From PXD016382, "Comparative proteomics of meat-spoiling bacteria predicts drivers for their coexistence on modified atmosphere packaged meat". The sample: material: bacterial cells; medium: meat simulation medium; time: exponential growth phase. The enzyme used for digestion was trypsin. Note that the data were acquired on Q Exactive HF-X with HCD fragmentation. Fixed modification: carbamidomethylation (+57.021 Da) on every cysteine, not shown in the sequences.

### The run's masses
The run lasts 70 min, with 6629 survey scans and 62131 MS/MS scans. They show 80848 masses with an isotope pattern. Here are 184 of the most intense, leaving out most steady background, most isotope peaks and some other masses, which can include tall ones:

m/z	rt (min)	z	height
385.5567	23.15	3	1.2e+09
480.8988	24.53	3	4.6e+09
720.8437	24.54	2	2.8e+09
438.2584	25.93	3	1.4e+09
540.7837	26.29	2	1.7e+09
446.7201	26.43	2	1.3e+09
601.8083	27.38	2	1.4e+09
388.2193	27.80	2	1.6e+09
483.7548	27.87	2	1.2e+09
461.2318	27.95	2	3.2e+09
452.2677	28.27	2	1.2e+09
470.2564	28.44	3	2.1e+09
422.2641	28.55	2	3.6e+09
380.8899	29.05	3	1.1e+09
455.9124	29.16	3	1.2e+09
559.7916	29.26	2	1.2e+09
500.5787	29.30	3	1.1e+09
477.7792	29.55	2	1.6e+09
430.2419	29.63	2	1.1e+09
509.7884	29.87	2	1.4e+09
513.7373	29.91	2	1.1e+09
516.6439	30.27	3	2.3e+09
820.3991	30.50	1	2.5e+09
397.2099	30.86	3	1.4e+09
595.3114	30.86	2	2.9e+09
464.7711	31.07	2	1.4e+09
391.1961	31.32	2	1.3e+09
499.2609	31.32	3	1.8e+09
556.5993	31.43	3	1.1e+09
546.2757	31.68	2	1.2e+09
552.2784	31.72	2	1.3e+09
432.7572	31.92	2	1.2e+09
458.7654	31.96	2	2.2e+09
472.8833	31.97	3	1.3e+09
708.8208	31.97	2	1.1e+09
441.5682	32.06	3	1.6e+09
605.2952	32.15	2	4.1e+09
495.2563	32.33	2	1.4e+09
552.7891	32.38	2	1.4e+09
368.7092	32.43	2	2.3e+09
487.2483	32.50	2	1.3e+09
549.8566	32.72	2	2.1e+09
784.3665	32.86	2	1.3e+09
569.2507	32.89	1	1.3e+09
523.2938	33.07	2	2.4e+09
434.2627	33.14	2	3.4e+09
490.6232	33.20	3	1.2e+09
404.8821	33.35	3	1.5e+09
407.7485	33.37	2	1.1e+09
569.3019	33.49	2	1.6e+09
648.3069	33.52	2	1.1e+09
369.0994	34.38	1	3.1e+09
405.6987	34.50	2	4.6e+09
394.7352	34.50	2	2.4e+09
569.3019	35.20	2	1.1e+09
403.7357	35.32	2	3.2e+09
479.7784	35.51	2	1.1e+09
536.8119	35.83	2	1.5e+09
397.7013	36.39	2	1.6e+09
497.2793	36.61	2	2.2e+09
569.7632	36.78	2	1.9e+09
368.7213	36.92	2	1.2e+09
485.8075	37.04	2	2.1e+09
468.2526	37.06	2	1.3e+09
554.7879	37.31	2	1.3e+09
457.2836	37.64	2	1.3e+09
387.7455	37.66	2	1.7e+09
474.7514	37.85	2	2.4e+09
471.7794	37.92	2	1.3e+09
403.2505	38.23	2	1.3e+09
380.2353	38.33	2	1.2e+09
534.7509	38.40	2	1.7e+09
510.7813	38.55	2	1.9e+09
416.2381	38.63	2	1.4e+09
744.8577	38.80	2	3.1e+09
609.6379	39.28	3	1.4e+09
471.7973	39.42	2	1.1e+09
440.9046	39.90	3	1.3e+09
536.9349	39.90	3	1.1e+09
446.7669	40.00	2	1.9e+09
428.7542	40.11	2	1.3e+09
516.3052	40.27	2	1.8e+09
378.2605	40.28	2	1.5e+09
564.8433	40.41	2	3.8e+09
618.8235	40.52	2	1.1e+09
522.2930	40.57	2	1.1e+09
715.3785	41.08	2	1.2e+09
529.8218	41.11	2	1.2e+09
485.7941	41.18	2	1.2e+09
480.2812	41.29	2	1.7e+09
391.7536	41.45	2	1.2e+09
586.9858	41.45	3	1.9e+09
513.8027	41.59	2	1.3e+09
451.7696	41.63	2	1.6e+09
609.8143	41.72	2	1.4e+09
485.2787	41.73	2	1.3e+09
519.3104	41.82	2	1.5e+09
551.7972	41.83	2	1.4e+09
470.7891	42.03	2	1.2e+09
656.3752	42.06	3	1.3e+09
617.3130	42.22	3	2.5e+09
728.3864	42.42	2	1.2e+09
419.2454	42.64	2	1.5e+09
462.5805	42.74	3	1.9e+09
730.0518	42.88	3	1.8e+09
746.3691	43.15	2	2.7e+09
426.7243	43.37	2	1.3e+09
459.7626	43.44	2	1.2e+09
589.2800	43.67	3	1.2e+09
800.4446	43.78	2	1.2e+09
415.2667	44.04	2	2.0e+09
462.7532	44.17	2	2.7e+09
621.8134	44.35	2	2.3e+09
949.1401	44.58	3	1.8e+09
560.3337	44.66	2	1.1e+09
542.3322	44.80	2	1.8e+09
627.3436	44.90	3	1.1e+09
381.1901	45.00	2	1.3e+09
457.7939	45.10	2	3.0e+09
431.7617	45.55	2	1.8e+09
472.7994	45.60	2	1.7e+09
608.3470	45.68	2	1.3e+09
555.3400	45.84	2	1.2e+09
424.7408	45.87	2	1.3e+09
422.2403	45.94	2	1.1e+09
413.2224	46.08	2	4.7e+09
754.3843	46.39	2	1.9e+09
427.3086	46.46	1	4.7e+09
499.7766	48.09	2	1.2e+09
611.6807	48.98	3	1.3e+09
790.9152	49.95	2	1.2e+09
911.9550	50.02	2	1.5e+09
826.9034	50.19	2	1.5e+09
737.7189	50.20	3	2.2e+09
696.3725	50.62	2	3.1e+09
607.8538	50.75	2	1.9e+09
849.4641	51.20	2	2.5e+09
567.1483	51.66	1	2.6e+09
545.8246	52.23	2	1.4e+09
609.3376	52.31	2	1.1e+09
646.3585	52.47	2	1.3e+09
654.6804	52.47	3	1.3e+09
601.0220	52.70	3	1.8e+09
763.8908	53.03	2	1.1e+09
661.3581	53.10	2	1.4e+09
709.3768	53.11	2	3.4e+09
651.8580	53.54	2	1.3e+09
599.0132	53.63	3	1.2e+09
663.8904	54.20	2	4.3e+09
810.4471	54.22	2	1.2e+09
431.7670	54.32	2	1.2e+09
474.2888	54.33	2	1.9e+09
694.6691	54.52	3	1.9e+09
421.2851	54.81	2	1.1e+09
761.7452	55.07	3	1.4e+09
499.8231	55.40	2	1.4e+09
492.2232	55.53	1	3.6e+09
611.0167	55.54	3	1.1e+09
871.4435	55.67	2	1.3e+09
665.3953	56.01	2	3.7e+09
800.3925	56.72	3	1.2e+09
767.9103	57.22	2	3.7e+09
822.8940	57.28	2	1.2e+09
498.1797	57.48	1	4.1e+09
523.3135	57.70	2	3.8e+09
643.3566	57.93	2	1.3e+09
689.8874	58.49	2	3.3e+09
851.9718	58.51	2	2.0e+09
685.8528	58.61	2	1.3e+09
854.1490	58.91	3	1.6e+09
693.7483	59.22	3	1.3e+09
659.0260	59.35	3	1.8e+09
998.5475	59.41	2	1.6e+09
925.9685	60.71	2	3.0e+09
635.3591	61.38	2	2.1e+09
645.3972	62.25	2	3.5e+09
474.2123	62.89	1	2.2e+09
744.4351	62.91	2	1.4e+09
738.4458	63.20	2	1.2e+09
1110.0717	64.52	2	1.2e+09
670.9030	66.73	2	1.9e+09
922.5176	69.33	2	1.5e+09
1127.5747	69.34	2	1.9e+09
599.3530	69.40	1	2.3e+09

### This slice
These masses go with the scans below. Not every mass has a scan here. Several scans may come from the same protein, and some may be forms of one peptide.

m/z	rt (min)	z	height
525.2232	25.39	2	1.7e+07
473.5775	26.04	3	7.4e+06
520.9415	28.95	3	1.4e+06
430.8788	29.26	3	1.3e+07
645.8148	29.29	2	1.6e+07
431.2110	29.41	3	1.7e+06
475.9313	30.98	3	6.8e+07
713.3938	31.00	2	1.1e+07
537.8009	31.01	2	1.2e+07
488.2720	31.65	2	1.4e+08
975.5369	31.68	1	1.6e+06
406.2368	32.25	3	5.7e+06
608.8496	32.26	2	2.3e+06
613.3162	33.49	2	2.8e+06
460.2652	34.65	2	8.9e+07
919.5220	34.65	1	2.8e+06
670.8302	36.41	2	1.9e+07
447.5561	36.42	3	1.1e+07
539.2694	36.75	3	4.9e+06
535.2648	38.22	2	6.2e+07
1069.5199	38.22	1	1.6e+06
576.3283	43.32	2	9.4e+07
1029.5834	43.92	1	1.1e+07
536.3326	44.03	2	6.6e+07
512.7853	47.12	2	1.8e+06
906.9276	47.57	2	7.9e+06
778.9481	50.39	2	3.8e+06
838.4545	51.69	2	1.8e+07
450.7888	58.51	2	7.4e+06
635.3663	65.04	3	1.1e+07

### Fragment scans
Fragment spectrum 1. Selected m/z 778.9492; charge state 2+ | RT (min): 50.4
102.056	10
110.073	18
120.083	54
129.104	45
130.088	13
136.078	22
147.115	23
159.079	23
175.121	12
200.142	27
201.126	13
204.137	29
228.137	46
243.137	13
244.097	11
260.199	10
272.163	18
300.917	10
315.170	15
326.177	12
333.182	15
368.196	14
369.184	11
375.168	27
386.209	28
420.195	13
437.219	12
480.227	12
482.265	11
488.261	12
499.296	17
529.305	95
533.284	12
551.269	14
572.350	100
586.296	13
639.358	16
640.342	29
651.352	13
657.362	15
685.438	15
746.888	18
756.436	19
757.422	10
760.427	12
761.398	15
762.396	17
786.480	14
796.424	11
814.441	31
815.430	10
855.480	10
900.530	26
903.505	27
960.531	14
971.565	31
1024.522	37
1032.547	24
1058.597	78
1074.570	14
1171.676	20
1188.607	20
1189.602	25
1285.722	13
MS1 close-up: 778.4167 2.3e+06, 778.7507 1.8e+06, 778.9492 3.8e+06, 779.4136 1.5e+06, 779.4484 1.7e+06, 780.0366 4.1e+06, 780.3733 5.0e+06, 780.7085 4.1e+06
Marked peaks: 147.115: y(1) +K, 260.199: y(2) +L, 572.350: y(5) +PSQ, 685.438: y(6) +L, 786.480: y(7) +T, 900.530: y(8) +N, 971.565: y(9) +A, 1058.597: y(10) +S, 1171.676: y(11) +L, 1285.722: y(12) +N, 159.079: b(2) +SA, 272.163: b(3) +L, 386.209: b(4) +N, 499.296: b(5) +L, 657.362: b(7) +SA, 129.104: y(1)-18, 130.088: y(1)-17, 368.196: b(4)-18, 369.184: b(4)-17, 482.265: b(5)-17, 639.358: b(7)-18, 640.342: b(7)-17, 315.170: int NLS
Interpretation: SALNLSANTLPSQLK (99%)
From: WxL domain-containing protein (RAK27_03530, A0AAW9JZF9)

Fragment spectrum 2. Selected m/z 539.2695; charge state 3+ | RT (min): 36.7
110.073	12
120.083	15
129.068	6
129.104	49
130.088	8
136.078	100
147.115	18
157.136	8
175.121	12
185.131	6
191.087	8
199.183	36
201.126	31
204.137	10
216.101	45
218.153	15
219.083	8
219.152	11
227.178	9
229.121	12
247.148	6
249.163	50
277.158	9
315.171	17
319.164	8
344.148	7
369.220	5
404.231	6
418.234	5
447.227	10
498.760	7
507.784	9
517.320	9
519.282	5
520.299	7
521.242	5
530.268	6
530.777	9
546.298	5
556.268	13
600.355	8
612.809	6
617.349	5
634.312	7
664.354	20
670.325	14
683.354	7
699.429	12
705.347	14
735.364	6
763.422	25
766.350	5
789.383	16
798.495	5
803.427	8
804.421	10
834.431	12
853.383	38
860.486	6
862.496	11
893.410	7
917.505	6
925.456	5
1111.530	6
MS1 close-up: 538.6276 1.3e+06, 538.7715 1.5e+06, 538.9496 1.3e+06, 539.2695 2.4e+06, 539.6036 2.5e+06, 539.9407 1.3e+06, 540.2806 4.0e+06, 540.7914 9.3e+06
Marked peaks: 147.115: y(1) +K, 218.153: y(2) +A, 447.227: y(4) +N[Deamidated]N, 546.298: y(5) +V, 683.354: y(6) +H, 925.456: y(8) +NQ, 498.760: y(9)^2 +A, 1111.530: y(10) +D, 556.268: y(10)^2, 612.809: y(11)^2 +I, 670.325: y(12)^2 +D, 277.158: b(2) +YL, 129.104: y(1)-18, 130.088: y(1)-17, 201.126: y(2)-17, 315.171: y(3)-17, 249.163: a(2), 344.148: int DID, 110.073: imm. H, 136.078: imm. Y
Interpretation: YLDIDANQHVN[Deamidated]NAK (55%); else YLDIDANQHVNN[Deamidated]AK (40%)
These differ only in where the modification sits.
From: Thioesterase (RAK27_02505, A0AAW9JLU3)

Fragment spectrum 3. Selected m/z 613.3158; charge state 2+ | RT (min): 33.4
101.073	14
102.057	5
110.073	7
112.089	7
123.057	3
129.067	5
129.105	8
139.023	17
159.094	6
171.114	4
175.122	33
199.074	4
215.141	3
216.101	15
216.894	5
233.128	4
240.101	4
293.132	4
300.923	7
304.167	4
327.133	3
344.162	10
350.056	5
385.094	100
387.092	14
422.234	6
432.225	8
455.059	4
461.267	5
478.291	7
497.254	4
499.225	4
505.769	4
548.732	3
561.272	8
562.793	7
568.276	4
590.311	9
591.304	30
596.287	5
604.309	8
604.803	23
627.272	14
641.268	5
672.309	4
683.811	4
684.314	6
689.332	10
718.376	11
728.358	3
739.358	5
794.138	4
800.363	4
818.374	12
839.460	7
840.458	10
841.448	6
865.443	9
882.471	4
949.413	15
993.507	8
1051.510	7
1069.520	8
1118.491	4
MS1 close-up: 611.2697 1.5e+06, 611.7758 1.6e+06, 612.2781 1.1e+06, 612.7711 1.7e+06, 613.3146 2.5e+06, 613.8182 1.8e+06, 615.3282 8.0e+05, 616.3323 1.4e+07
Marked peaks: 175.122: y(1) +R, 478.291: y(3) +FR, 882.471: y(6) +FQE, 505.769: y(7)^2 +Q, 562.793: y(8)^2 +N, 216.101: b(2) +TN, 344.162: b(3) +Q, 1051.510: b(8), 461.267: y(3)-17, 590.311: y(4)-17, 718.376: y(5)-17, 865.443: y(6)-17, 993.507: y(7)-17, 497.254: y(7)-17^2, 199.074: b(2)-17, 327.133: b(3)-17, 604.309: precursor-18^2, 604.803: precursor-17^2, 101.073: imm. Q, 102.057: imm. E, 112.089: imm. R-17
Interpretation: TNQFQEFRR (99%)
From: Daptomycin-sensing surface protein LiaX (liaX, A0AAW9JQL8)

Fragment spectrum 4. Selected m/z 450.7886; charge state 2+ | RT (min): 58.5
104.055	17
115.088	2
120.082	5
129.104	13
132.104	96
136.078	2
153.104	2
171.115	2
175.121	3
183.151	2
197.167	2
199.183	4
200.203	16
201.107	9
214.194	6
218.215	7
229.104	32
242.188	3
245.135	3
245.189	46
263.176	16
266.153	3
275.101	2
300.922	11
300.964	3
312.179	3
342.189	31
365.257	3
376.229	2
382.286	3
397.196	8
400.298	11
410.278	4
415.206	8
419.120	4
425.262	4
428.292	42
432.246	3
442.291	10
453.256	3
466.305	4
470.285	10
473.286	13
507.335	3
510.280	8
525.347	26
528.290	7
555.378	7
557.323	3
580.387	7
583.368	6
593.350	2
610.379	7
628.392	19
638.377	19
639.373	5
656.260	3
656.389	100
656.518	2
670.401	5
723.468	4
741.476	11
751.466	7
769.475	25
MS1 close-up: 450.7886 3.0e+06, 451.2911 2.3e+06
Marked peaks: 132.104: y(1) +L, 245.189: y(2) +L, 376.229: y(3) +M, 473.286: y(4) +P, 242.188: b(2) +KI, 428.292: b(4) +SV, 525.347: b(5) +P, 263.176: b(5)^2, 656.389: b(6) +M, 769.475: b(7) +L, 410.278: b(4)-18, 507.335: b(5)-18, 638.377: b(6)-18, 751.466: b(7)-18, 214.194: a(2), 400.298: a(4), 628.392: a(6), 741.476: a(7), 201.107: int PM-28, 229.104: int PM, 245.135: int ML, 342.189: int PML, 415.206: int SVPM, 104.055: imm. M
Interpretation: KISVPMLL (98%)
From: Thioesterase (RAK27_02505, A0AAW9JLU3)

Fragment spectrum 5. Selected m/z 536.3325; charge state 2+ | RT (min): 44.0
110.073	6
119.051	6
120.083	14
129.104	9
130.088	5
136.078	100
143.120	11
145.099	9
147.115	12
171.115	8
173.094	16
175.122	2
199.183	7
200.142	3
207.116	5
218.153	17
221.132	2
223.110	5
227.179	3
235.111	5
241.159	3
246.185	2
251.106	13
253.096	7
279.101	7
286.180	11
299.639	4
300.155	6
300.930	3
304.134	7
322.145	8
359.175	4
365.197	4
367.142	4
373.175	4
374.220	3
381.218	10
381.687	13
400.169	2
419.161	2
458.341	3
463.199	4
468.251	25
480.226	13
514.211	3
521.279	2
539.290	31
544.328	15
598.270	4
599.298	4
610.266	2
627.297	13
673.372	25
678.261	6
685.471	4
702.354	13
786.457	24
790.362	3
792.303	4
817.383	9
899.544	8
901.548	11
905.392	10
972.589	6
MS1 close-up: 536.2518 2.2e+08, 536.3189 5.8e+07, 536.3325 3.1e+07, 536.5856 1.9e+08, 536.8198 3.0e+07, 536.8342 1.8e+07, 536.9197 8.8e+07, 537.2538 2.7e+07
Marked peaks: 147.115: y(1) +K, 246.185: y(2) +V, 458.341: y(4) +LV, 685.471: y(6) +NI, 901.548: y(8) +SE, 972.589: y(9) +A, 171.115: b(2) +VA, 129.104: y(1)-18, 130.088: y(1)-17, 143.120: a(2)
Interpretation: VASENILVVK (90%)
From: Daptomycin-sensing surface protein LiaX (liaX, A0AAW9JQL8)
Probably co-isolated: LNHDFYDYASYAK (3+), giving 218.153: y(2), 365.197: b(3), 381.218: y(3), 468.251: y(4), 480.226: b(4), 539.290: y(5), 627.297: b(5), 702.354: y(6), 790.362: b(6), 817.383: y(7), 905.392: b(7)

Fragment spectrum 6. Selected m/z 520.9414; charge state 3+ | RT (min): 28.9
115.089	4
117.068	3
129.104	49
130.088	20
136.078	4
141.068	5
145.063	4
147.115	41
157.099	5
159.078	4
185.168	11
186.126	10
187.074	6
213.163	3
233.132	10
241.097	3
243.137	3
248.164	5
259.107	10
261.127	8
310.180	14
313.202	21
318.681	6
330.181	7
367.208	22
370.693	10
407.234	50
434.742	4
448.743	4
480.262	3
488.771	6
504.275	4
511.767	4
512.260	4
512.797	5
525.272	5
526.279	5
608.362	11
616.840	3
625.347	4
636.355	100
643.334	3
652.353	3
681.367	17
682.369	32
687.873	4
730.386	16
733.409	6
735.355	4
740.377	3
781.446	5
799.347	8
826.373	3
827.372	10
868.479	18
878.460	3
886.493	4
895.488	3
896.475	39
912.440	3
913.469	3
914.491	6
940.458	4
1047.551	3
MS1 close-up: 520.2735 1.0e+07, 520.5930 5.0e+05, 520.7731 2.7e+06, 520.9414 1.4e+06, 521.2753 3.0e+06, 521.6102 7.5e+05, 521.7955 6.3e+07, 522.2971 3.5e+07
Marked peaks: 147.115: y(1) +K, 1047.551: y(9), 616.840: y(11)^2 +GK, 652.353: y(12)^2 +A, 687.873: y(13)^2 +A, 187.074: b(2) +AD, 129.104: y(1)-18, 130.088: y(1)-17, 159.078: a(2)
Interpretation: ADAAGKTENTDVQLK (90%)
From: WxL domain-containing protein (RAK27_03530, A0AAW9JZF9)
Probably co-isolated: GVRPPEPYK (2+), giving 157.099: b(2), 310.180: y(2), 313.202: b(3), 407.234: y(3), 636.355: b(6), 730.386: y(6), 733.409: b(7), 886.493: y(7), 896.475: b(8)

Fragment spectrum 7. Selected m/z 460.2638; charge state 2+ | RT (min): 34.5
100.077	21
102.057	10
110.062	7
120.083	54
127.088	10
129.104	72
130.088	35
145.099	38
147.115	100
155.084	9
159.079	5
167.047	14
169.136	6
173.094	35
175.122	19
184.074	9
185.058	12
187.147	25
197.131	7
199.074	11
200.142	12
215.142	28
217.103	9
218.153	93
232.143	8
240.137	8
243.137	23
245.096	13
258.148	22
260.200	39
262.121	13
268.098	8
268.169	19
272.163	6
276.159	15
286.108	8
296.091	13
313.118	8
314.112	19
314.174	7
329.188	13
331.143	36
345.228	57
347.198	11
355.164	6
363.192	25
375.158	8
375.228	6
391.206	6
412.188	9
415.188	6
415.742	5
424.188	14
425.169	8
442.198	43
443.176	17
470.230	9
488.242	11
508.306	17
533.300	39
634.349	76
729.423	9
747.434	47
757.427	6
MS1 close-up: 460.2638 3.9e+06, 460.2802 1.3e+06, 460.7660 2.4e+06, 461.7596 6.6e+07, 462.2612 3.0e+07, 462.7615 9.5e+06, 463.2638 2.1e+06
Marked peaks: 147.115: y(1) +K, 260.200: y(2) +L, 375.228: y(3) +D, 533.300: y(5) +GT, 634.349: y(6) +T, 747.434: y(7) +L, 173.094: b(2) +AT, 129.104: y(1)-18, 130.088: y(1)-17, 258.148: y(5)-18^2, 729.423: y(7)-18, 415.742: y(8)-18^2, 155.084: b(2)-18, 268.169: b(3)-18, 145.099: a(2), 272.163: int LTG, 375.158: int TGTD
Interpretation: ATLTGTDLK (99%)
From: Daptomycin-sensing surface protein LiaX (liaX, A0AAW9JQL8)

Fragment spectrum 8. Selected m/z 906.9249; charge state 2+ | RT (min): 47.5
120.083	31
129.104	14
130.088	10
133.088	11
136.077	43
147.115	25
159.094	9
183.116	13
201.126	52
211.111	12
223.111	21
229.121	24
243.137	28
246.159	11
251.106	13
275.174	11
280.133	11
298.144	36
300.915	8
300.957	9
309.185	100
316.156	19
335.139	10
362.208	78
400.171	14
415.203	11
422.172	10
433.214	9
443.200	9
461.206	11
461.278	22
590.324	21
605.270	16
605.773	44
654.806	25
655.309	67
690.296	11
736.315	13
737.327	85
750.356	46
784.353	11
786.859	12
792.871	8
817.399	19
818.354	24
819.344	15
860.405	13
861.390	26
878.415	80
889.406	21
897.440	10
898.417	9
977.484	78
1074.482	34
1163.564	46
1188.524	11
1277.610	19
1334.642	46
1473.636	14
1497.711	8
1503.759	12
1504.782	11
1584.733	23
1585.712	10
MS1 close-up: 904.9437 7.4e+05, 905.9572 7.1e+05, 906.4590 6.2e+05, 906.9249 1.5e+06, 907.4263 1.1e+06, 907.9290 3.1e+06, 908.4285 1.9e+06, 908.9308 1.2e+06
Marked peaks: 147.115: y(1) +K, 275.174: y(2) +Q, 362.208: y(3) +S, 461.278: y(4) +V, 590.324: y(5) +E, 750.356: y(6) +C, 878.415: y(7) +Q, 977.484: y(8) +V, 1163.564: y(9) +W, 1277.610: y(10) +N, 1334.642: y(11) +G, 1497.711: y(12) +Y, 1584.733: y(13) +S, 792.871: y(13)^2, 229.121: b(2) +EV, 316.156: b(3) +S, 129.104: y(1)-18, 130.088: y(1)-17, 860.405: y(7)-18, 861.390: y(7)-17, 784.353: y(13)-17^2, 211.111: b(2)-18, 298.144: b(3)-18, 461.206: b(4)-18, 818.354: b(7)-18, 819.344: b(7)-17, 201.126: a(2), 898.417: precursor-17^2, 223.111: int SY-28, 251.106: int SY, 335.139: int YGN, 422.172: int SYGN, 136.077: imm. Y, 159.094: imm. W
Interpretation: EVSYGNWVQCEVSQK (99%)
From: Thioesterase (RAK27_02505, A0AAW9JLU3)

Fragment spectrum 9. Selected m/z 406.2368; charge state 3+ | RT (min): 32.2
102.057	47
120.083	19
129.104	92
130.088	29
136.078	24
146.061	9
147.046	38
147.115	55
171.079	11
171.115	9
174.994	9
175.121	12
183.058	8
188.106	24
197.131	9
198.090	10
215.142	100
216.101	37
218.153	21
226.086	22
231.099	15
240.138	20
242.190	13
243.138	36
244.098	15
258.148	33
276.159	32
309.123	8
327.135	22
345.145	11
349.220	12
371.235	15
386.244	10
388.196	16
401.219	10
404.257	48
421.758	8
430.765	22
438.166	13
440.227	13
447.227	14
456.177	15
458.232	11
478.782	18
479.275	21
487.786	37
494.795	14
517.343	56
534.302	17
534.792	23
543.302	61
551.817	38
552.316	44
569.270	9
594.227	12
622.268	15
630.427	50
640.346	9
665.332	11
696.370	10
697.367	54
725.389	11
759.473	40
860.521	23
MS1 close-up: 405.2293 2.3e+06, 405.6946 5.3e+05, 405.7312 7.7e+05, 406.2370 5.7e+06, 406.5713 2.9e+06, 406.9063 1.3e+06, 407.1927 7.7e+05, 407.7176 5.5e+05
Marked peaks: 147.115: y(1) +K, 276.159: y(2) +E, 404.257: y(3) +K, 517.343: y(4) +I, 630.427: y(5) +I, 759.473: y(6) +E, 860.521: y(7) +T, 430.765: y(7)^2, 487.786: y(8)^2 +N, 243.138: b(2) +LE, 458.232: b(4) +NT, 129.104: y(1)-18, 130.088: y(1)-17, 258.148: y(2)-18, 386.244: y(3)-18, 371.235: y(6)-18^2, 421.758: y(7)-18^2, 478.782: y(8)-18^2, 479.275: y(8)-17^2, 543.302: y(9)-18^2, 569.270: b(5)-18, 215.142: a(2), 188.106: int NT-28, 198.090: int NT-18, 216.101: int NT, 226.086: int EN-18, 231.099: int TE, 242.190: int IK, 244.098: int EN, 327.135: int ENT-18, 345.145: int ENT, 102.057: imm. E
Interpretation: LENTEIIKEK (99%)
From: Daptomycin-sensing surface protein LiaX (liaX, A0AAW9JQL8)

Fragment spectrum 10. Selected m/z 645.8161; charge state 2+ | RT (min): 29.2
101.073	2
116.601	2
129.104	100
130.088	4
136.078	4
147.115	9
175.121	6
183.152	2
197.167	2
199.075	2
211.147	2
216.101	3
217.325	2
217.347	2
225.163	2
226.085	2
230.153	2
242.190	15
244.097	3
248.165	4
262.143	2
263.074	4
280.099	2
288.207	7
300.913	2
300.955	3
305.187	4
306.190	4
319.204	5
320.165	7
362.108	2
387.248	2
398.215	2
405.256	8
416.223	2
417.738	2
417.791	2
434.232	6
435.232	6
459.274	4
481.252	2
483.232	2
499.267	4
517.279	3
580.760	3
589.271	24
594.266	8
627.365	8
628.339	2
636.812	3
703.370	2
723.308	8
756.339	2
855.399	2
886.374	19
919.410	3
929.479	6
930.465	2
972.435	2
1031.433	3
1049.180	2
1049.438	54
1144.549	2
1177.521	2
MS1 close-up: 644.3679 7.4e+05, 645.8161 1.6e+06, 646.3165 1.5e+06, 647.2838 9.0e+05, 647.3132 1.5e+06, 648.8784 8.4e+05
Marked peaks: 147.115: y(1) +K, 248.165: y(2) +T, 319.204: y(3) +A, 434.232: y(4) +D, 594.266: y(5) +C, 723.308: y(6) +E, 886.374: y(7) +Y, 1049.438: y(8) +Y, 589.271: y(9)^2 +K, 242.190: b(2) +IK, 405.256: b(3) +Y, 972.435: b(7), 129.104: y(1)-18, 130.088: y(1)-17, 230.153: y(2)-18, 416.223: y(4)-18, 1031.433: y(8)-18, 580.760: y(9)-17^2, 225.163: b(2)-17, 387.248: b(3)-18, 636.812: precursor-18^2, 136.078: imm. Y
Interpretation: IKYYECDATK (99%)
From: Thioesterase (RAK27_02505, A0AAW9JLU3)

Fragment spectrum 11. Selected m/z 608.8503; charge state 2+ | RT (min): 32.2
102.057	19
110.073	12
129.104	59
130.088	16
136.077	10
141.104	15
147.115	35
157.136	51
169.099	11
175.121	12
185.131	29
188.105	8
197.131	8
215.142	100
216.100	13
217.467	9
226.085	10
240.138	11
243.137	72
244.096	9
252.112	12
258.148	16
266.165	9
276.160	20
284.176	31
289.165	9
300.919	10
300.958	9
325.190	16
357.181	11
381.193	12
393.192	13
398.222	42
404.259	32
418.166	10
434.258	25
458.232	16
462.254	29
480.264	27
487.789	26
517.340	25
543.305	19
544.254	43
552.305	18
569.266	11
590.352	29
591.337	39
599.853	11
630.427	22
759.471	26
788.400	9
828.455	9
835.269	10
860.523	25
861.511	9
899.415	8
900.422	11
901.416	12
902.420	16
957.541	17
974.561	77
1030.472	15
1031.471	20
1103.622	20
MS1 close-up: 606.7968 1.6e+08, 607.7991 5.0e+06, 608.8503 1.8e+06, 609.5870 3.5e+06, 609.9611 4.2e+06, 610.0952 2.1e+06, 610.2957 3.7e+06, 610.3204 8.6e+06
Same neutral mass as scan 9, in a different charge state and at about the same time. Shared peaks include scan 9's y(1), y(2), y(3), y(4), y(5), y(6), y(7) and y(8)^2.
Marked peaks: 147.115: y(1) +K, 276.160: y(2) +E, 404.259: y(3) +K, 517.340: y(4) +I, 630.427: y(5) +I, 759.471: y(6) +E, 860.523: y(7) +T, 974.561: y(8) +N, 487.789: y(8)^2, 1103.622: y(9) +E, 552.305: y(9)^2, 243.137: b(2) +LE, 357.181: b(3) +N, 458.232: b(4) +T, 129.104: y(1)-18, 130.088: y(1)-17, 258.148: y(2)-18, 957.541: y(8)-17, 543.305: y(9)-18^2, 569.266: b(5)-18, 215.142: a(2), 599.853: precursor-18^2, 102.057: imm. E
Interpretation: LENTEIIKEK (99%)
From: Daptomycin-sensing surface protein LiaX (liaX, A0AAW9JQL8)

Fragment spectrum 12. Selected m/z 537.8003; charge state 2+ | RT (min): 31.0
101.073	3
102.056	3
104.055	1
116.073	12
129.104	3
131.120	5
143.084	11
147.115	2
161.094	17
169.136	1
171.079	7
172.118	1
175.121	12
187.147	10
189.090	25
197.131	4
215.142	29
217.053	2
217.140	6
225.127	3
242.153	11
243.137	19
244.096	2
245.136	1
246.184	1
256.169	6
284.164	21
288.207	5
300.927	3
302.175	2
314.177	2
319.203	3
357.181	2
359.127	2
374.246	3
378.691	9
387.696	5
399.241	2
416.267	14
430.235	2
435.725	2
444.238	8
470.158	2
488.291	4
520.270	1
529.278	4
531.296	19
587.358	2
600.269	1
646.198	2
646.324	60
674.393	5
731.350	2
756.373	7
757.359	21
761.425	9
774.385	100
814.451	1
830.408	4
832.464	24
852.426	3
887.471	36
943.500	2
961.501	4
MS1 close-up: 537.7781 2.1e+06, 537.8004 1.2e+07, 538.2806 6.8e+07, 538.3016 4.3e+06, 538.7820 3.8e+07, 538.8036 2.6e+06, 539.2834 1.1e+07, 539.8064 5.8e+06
Marked peaks: 147.115: y(1) +K, 246.184: y(2) +V, 374.246: y(4) +GA, 488.291: y(5) +N, 587.358: y(6) +V, 674.393: y(7) +S, 761.425: y(8) +S, 832.464: y(9) +A, 961.501: y(10) +E, 243.137: b(2) +LE, 314.177: b(3) +A, 129.104: y(1)-18, 814.451: y(9)-18, 943.500: y(10)-18, 225.127: b(2)-18, 215.142: a(2), 102.056: imm. E
Interpretation: LEASSVNGAVK (99%)
From: Daptomycin-sensing surface protein LiaX (liaX, A0AAW9JQL8)
Probably co-isolated: STIQDDQIR (2+), giving 175.121: y(1), 189.090: b(2), 288.207: y(2), 302.175: b(3), 416.267: y(3), 430.235: b(4), 531.296: y(4), 646.324: y(5), 774.385: y(6), 887.471: y(7)

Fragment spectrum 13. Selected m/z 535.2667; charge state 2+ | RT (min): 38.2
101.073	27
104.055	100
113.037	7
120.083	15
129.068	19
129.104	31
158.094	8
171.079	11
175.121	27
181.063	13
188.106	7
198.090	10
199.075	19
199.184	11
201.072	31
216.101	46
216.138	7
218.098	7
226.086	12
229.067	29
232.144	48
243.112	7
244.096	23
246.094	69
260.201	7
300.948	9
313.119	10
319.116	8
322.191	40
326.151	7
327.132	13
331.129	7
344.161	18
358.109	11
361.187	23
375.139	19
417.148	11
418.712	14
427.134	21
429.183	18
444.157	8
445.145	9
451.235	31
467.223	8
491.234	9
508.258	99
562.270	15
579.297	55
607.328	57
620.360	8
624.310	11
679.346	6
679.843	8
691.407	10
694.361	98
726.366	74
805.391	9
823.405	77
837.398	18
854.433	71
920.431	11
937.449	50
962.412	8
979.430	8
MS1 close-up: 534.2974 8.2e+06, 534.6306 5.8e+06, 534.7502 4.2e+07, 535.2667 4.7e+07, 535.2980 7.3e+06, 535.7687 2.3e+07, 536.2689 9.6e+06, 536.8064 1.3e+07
Relative to scan 3, the neutral mass is about 156.10 Da lighter. Shared peaks include scan 3's b(2), b(3) and y(1). Shifted by that mass: scan 3's y(3) to 322.191 (y(2) here), y(6) to 726.366 (y(5) here).
Marked peaks: 175.121: y(1) +R, 322.191: y(2) +F, 451.235: y(3) +E, 579.297: y(4) +Q, 726.366: y(5) +F, 854.433: y(6) +Q, 216.101: b(2) +TN, 344.161: b(3) +Q, 491.234: b(4) +F, 158.094: y(1)-17, 562.270: y(4)-17, 837.398: y(6)-17, 418.712: y(6)-18^2, 198.090: b(2)-18, 199.075: b(2)-17, 326.151: b(3)-18, 327.132: b(3)-17, 188.106: a(2), 101.073: imm. Q, 120.083: imm. F
Interpretation: TNQFQEFR (99%)
From: Daptomycin-sensing surface protein LiaX (liaX, A0AAW9JQL8)
Probably co-isolated: MNESVFEGR (2+), giving 232.144: y(2), 246.094: b(2), 361.187: y(3), 375.139: b(3), 508.258: y(4), 607.328: y(5), 694.361: y(6), 823.405: y(7), 937.449: y(8)

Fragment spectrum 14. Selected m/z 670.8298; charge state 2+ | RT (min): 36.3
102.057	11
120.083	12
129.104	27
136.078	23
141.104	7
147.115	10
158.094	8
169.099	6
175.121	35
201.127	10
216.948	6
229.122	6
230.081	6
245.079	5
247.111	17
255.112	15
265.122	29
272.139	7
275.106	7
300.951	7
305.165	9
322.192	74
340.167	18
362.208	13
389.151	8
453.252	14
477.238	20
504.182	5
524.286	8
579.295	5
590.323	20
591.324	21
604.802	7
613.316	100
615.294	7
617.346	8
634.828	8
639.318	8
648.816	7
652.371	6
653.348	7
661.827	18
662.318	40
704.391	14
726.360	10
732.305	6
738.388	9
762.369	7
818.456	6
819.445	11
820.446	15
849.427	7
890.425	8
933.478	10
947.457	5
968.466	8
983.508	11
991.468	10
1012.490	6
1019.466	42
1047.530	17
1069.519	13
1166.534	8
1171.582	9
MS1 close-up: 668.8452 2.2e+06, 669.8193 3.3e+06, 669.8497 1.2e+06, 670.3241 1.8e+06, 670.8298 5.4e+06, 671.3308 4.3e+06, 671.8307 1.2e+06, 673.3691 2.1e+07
Compared with scan 13, this peptide measures about 271.13 Da heavier. Recurring here: that scan's y(1), y(2), y(4) and y(5). Moved by the same mass: that scan's b(3) to 615.294 (b(5) here), b(4) to 762.369 (b(6) here).
Marked peaks: 175.121: y(1) +R, 322.192: y(2) +F, 579.295: y(4) +QE, 726.360: y(5) +F, 968.466: y(7) +NQ, 1069.519: y(8) +T, 613.316: y(9)^2 +R, 272.139: b(2) +DR, 615.294: b(5) +TNQ, 762.369: b(6) +F, 890.425: b(7) +Q, 1019.466: b(8) +E, 1166.534: b(9) +F, 158.094: y(1)-17, 305.165: y(2)-17, 604.802: y(9)-17^2, 255.112: b(2)-17, 991.468: a(8), 661.827: precursor-18^2, 662.318: precursor-17^2, 102.057: imm. E, 120.083: imm. F
Interpretation: DRTNQFQEFR (99%)
From: Daptomycin-sensing surface protein LiaX (liaX, A0AAW9JQL8)

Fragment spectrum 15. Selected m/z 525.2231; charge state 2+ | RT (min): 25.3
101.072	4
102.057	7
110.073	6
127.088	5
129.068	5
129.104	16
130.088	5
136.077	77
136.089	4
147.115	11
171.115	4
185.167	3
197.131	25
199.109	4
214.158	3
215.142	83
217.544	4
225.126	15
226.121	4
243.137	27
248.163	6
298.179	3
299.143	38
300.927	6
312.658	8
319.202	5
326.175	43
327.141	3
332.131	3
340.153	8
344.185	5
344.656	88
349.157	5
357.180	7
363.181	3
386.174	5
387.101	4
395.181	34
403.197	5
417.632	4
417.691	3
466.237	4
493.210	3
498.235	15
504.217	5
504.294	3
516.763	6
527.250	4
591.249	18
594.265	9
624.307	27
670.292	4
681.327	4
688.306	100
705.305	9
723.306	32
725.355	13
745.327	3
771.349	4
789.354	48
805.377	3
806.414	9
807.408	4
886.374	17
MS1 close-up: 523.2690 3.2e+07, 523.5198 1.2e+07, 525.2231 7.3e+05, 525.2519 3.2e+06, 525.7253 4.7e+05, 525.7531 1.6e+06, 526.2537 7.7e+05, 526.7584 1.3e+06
Relative to scan 10, the neutral mass is about 241.19 Da lighter. The peaks in common include scan 10's y(1), y(2), y(3), y(5), y(6) and y(7).
Marked peaks: 147.115: y(1) +K, 248.163: y(2) +T, 319.202: y(3) +A, 594.265: y(5) +CD, 723.306: y(6) +E, 886.374: y(7) +Y, 327.141: b(2) +YY, 129.104: y(1)-18, 130.088: y(1)-17, 705.305: y(6)-18, 299.143: a(2), 102.057: imm. E, 136.077: imm. Y
Interpretation: YYECDATK (99%)
From: Thioesterase (RAK27_02505, A0AAW9JLU3)

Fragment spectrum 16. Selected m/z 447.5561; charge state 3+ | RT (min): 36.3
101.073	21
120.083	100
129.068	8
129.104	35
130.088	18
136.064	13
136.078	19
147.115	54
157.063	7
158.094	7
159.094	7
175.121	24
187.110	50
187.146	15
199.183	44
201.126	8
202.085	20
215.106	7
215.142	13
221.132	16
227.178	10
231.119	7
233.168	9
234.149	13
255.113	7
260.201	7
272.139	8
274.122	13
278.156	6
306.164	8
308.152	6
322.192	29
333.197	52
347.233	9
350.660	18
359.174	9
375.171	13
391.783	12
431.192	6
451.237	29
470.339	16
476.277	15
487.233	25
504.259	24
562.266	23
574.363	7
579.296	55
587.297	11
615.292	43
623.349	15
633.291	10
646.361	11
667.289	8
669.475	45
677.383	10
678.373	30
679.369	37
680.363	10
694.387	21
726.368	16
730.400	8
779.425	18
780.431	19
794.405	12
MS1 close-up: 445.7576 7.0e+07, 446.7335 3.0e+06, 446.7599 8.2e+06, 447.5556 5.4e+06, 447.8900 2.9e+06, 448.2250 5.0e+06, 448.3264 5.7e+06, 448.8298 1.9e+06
The same neutral mass as scan 14, at another charge and at about the same time. The peaks in common include scan 14's b(2), b(5), y(1), y(2), y(4) and y(5).
Marked peaks: 175.121: y(1) +R, 322.192: y(2) +F, 451.237: y(3) +E, 579.296: y(4) +Q, 726.368: y(5) +F, 272.139: b(2) +DR, 487.233: b(4) +TN, 615.292: b(5) +Q, 308.152: b(5)^2, 158.094: y(1)-17, 562.266: y(4)-17, 255.113: b(2)-17, 587.297: a(5), 101.073: imm. Q, 120.083: imm. F
Interpretation: DRTNQFQEFR (99%)
From: Daptomycin-sensing surface protein LiaX (liaX, A0AAW9JQL8)

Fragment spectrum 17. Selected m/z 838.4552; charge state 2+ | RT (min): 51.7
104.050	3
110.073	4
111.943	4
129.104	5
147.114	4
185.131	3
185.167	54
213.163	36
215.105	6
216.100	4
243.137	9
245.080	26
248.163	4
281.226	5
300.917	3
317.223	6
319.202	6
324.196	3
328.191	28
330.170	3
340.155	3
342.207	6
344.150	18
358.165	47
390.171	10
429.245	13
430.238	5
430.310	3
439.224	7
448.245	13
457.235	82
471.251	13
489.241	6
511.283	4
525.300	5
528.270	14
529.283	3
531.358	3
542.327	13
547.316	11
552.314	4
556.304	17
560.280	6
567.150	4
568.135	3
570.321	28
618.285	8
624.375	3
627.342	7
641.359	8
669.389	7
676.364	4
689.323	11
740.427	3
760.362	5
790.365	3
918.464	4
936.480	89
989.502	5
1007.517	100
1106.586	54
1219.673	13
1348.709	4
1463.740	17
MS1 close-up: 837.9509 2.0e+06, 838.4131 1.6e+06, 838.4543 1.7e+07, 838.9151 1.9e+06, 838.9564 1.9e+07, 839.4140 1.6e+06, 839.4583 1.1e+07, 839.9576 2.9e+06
Marked peaks: 147.114: y(1) +K, 248.163: y(2) +T, 319.202: y(3) +A, 448.245: y(4) +E, 547.316: y(5) +V, 676.364: y(6) +E, 936.480: y(8) +PY, 1007.517: y(9) +A, 1106.586: y(10) +V, 1219.673: y(11) +L, 1348.709: y(12) +E, 1463.740: y(13) +D, 213.163: b(2) +IV, 328.191: b(3) +D, 457.235: b(4) +E, 570.321: b(5) +L, 669.389: b(6) +V, 740.427: b(7) +A, 129.104: y(1)-18, 430.238: y(4)-18, 918.464: y(8)-18, 989.502: y(9)-18, 439.224: b(4)-18, 552.314: b(5)-18, 185.167: a(2), 542.327: a(5), 215.105: int VD, 243.137: int EL, 245.080: int DE, 324.196: int ELV-18, 340.155: int DEL-18, 342.207: int ELV, 344.150: int VDE, 358.165: int DEL, 390.171: int PYE, 489.241: int PYEV, 618.285: int PYEVE, 689.323: int PYEVEA
Interpretation: IVDELVAPYEVEATK (99%)
From: Thioesterase (RAK27_02505, A0AAW9JLU3)

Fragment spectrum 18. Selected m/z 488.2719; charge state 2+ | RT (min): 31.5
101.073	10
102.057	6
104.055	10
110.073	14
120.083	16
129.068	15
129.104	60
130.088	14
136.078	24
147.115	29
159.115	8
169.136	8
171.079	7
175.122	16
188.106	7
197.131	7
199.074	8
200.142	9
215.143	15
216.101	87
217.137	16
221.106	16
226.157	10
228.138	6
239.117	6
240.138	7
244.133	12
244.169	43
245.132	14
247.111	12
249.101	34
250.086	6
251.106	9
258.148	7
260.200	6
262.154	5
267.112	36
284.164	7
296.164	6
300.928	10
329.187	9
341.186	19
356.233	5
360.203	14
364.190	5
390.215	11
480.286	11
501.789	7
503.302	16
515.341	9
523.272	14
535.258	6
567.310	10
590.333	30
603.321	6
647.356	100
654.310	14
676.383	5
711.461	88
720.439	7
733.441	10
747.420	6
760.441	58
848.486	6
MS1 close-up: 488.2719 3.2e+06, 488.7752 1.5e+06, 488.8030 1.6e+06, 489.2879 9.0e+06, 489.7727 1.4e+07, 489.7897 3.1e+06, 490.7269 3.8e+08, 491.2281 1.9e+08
Marked peaks: 175.122: y(1) +R, 262.154: y(2) +S, 390.215: y(3) +Q, 503.302: y(4) +I, 590.333: y(5) +S, 647.356: y(6) +G, 760.441: y(7) +L, 216.101: b(2) +TN, 329.187: b(3) +L, 199.074: b(2)-17, 188.106: a(2), 240.138: int LGS-18, 258.148: int LGS, 101.073: imm. Q
Interpretation: TNLGSIQSR (99%)
From: Daptomycin-sensing surface protein LiaX (liaX, A0AAW9JQL8)

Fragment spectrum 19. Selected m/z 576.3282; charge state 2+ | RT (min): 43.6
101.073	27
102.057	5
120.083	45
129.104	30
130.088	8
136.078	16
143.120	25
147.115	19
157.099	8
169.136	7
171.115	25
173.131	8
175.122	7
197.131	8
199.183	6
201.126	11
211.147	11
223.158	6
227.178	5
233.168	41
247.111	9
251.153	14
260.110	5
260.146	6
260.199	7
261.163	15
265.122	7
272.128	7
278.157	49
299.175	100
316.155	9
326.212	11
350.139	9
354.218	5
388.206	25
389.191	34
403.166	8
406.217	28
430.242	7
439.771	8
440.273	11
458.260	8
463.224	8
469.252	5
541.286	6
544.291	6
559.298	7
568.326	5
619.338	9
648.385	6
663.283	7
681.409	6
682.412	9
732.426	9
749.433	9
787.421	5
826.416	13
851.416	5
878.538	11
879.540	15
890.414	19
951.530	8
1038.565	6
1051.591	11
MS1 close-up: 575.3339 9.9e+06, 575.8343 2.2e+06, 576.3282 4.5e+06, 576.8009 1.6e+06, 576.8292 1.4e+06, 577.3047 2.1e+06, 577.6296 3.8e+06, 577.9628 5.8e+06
Marked peaks: 147.115: y(1) +K, 260.199: y(2) +L, 648.385: y(6), 749.433: y(7) +T, 951.530: y(9) +TT, 1038.565: y(10) +S, 201.126: b(2) +LS, 129.104: y(1)-18, 130.088: y(1)-17, 173.131: a(2)
Interpretation: LSTTTGSIMLK (90%)
From: Daptomycin-sensing surface protein LiaX (liaX, A0AAW9JQL8)

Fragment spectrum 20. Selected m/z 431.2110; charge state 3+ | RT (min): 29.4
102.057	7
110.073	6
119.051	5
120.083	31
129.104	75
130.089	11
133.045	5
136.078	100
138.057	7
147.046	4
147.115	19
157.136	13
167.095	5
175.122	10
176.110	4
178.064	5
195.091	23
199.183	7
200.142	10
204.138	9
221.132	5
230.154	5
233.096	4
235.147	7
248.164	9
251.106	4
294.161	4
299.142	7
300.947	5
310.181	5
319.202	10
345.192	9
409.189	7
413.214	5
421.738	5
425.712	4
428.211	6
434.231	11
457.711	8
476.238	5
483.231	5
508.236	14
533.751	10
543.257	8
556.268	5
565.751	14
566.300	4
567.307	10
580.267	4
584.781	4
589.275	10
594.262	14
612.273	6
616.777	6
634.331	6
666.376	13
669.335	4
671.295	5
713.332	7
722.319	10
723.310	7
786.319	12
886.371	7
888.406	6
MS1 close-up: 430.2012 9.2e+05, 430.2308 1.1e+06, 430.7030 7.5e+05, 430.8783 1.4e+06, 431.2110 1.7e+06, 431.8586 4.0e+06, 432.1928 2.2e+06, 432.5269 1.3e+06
Marked peaks: 147.115: y(1) +K, 248.164: y(2) +T, 319.202: y(3) +A, 434.231: y(4) +D, 594.262: y(5) +C, 723.310: y(6) +E, 886.371: y(7) +Y, 589.275: y(9)^2 +KY, 129.104: y(1)-18, 130.089: y(1)-17, 230.154: y(2)-18, 580.267: y(9)-18^2, 102.057: imm. E, 133.045: imm. C(cam), 136.078: imm. Y
Interpretation: IKYYECDATK via the M+1 peak (99%)
From: Thioesterase (RAK27_02505, A0AAW9JLU3)

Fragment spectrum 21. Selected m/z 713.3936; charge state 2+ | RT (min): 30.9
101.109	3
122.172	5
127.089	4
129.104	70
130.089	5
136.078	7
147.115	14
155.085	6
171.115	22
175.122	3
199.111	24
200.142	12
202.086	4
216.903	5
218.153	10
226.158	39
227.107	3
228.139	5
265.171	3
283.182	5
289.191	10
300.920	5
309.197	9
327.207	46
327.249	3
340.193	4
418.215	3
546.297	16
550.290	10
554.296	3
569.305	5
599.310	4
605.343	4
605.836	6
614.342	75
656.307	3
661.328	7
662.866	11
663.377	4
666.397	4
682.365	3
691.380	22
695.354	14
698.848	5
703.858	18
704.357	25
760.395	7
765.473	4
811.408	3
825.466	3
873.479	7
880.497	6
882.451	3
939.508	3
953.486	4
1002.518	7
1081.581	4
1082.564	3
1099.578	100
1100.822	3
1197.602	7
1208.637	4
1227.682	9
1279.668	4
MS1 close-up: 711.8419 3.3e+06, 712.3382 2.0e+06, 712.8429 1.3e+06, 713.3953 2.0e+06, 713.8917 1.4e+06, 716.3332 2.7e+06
Marked peaks: 147.115: y(1) +K, 218.153: y(2) +A, 289.191: y(3) +A, 546.297: y(5) +QE, 661.328: y(6) +D, 760.395: y(7) +V, 873.479: y(8) +I, 1002.518: y(9) +E, 1099.578: y(10) +P, 550.290: y(10)^2, 1227.682: y(11) +K, 614.342: y(11)^2, 662.866: y(12)^2 +P, 199.111: b(2) +TP, 327.207: b(3) +K, 666.397: b(6) +PEI, 880.497: b(8) +VD, 569.305: b(10)^2 +QE, 1208.637: b(11) +A, 1279.668: b(12) +A, 129.104: y(1)-18, 130.089: y(1)-17, 200.142: y(2)-18, 1082.564: y(10)-17, 605.343: y(11)-18^2, 309.197: b(3)-18, 171.115: a(2), 226.158: int PK, 227.107: int PE, 340.193: int PEI, 101.109: imm. K
Interpretation: TPKPEIVDQEAAK (99%)
From: Thioesterase (RAK27_02505, A0AAW9JLU3)

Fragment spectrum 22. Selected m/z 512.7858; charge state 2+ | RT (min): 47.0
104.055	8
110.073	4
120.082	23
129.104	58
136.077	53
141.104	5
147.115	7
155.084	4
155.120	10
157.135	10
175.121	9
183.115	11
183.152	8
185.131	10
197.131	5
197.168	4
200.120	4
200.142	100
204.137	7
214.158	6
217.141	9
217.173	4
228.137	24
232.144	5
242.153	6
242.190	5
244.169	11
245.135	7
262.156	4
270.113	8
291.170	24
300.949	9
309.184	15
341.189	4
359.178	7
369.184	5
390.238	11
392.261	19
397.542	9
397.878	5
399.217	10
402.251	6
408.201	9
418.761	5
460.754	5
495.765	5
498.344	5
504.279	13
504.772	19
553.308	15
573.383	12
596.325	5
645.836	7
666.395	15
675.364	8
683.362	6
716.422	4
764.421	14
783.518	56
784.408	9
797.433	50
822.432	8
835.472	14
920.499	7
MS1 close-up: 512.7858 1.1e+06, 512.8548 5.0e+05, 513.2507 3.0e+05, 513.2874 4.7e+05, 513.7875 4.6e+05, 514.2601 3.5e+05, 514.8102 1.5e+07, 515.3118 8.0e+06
Marked peaks: 147.115: y(1) +K, 204.137: y(2) +G, 291.170: y(3) +S, 390.238: y(4) +V, 553.308: y(5) +Y, 666.395: y(6) +L, 797.433: y(7) +M, 399.217: y(7)^2, 228.137: b(2) +NI, 359.178: b(3) +M, 129.104: y(1)-18, 200.142: a(2), 504.279: precursor-17^2, 408.201: int MLY, 104.055: imm. M, 136.077: imm. Y
Interpretation: NIMLYVSGK (99%)
From: Thioesterase (RAK27_02505, A0AAW9JLU3)

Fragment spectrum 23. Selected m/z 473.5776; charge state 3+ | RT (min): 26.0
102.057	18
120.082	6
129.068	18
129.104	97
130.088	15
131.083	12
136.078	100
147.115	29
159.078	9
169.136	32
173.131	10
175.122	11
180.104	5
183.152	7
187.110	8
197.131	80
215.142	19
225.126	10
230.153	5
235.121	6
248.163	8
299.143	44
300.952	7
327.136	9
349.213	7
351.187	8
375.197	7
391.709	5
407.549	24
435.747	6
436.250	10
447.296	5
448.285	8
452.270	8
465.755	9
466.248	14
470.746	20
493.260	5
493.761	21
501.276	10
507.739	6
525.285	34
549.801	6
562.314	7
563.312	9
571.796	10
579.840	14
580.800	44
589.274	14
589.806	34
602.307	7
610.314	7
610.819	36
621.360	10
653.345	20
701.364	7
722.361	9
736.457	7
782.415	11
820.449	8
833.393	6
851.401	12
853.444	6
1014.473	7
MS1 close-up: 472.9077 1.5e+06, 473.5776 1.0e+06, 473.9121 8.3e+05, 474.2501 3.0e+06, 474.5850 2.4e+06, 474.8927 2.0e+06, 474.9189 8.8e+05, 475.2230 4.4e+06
Compared with scan 10, this peptide measures about 128.09 Da heavier. Shared peaks include that scan's y(1). Shifted by that mass: scan 10's y(3) to 447.296 (y(4) here), y(5) to 722.361 (y(6) here), y(6) to 851.401 (y(7) here), y(7) to 1014.473 (y(8) here).
Marked peaks: 147.115: y(1) +K, 447.296: y(4) +ATK, 722.361: y(6) +CD, 851.401: y(7) +E, 1014.473: y(8) +Y, 507.739: y(8)^2, 589.274: y(9)^2 +Y, 129.104: y(1)-18, 130.088: y(1)-17, 833.393: y(7)-18, 102.057: imm. E, 136.078: imm. Y
Interpretation: IKYYECDATKK (98%)
From: Thioesterase (RAK27_02505, A0AAW9JLU3)

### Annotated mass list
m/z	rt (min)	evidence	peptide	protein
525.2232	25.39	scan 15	YYECDATK	Thioesterase (A0AAW9JLU3)
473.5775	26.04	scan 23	IKYYECDATKK	Thioesterase (A0AAW9JLU3)
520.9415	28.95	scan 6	ADAAGKTENTDVQLK	WxL domain-containing protein (A0AAW9JZF9)
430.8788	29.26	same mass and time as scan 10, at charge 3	IKYYECDATK	Thioesterase (A0AAW9JLU3)
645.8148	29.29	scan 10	IKYYECDATK	Thioesterase (A0AAW9JLU3)
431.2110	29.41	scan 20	IKYYECDATK via the M+1 peak	Thioesterase (A0AAW9JLU3)
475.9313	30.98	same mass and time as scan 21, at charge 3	TPKPEIVDQEAAK	Thioesterase (A0AAW9JLU3)
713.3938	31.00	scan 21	TPKPEIVDQEAAK	Thioesterase (A0AAW9JLU3)
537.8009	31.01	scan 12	LEASSVNGAVK	liaX
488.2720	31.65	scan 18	TNLGSIQSR	liaX
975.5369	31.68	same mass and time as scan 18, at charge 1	TNLGSIQSR	liaX
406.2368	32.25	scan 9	LENTEIIKEK	liaX
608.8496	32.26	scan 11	LENTEIIKEK	liaX
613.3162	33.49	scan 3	TNQFQEFRR	liaX
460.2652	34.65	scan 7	ATLTGTDLK	liaX
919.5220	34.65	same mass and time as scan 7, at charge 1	ATLTGTDLK	liaX
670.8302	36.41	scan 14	DRTNQFQEFR	liaX
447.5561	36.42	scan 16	DRTNQFQEFR	liaX
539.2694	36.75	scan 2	YLDIDANQHVN[Deamidated]NAK (site uncertain)	Thioesterase (A0AAW9JLU3)
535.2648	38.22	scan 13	TNQFQEFR	liaX
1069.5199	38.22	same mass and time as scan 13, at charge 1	TNQFQEFR	liaX
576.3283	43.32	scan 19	LSTTTGSIMLK	liaX
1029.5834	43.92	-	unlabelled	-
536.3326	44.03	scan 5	VASENILVVK	liaX
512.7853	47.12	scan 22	NIMLYVSGK	Thioesterase (A0AAW9JLU3)
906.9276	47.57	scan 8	EVSYGNWVQCEVSQK	Thioesterase (A0AAW9JLU3)
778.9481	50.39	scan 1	SALNLSANTLPSQLK	WxL domain-containing protein (A0AAW9JZF9)
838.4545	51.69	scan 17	IVDELVAPYEVEATK	Thioesterase (A0AAW9JLU3)
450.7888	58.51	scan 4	KISVPMLL	Thioesterase (A0AAW9JLU3)
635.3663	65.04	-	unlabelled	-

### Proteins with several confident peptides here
- Scans 1 and 6: 2 peptides of WxL domain-containing protein (RAK27_03530, A0AAW9JZF9). These scans cover residues 142-156 and 189-203 of its 234 residues.
- Scans 2, 4, 8, 10, 15, 17, 20, 21, 22 and 23: 9 peptides of Thioesterase (RAK27_02505, A0AAW9JLU3). These scans cover residues 12-38, 124-138, 143-155, 163-176 and 205-219 of its 249 residues.
- Scans 3, 5, 7, 9, 11, 12, 13, 14, 16, 18 and 19: 9 peptides of Daptomycin-sensing surface protein LiaX (liaX, A0AAW9JQL8). These scans cover residues 439-447, 449-459, 474-492 and 494-525 of its 528 residues.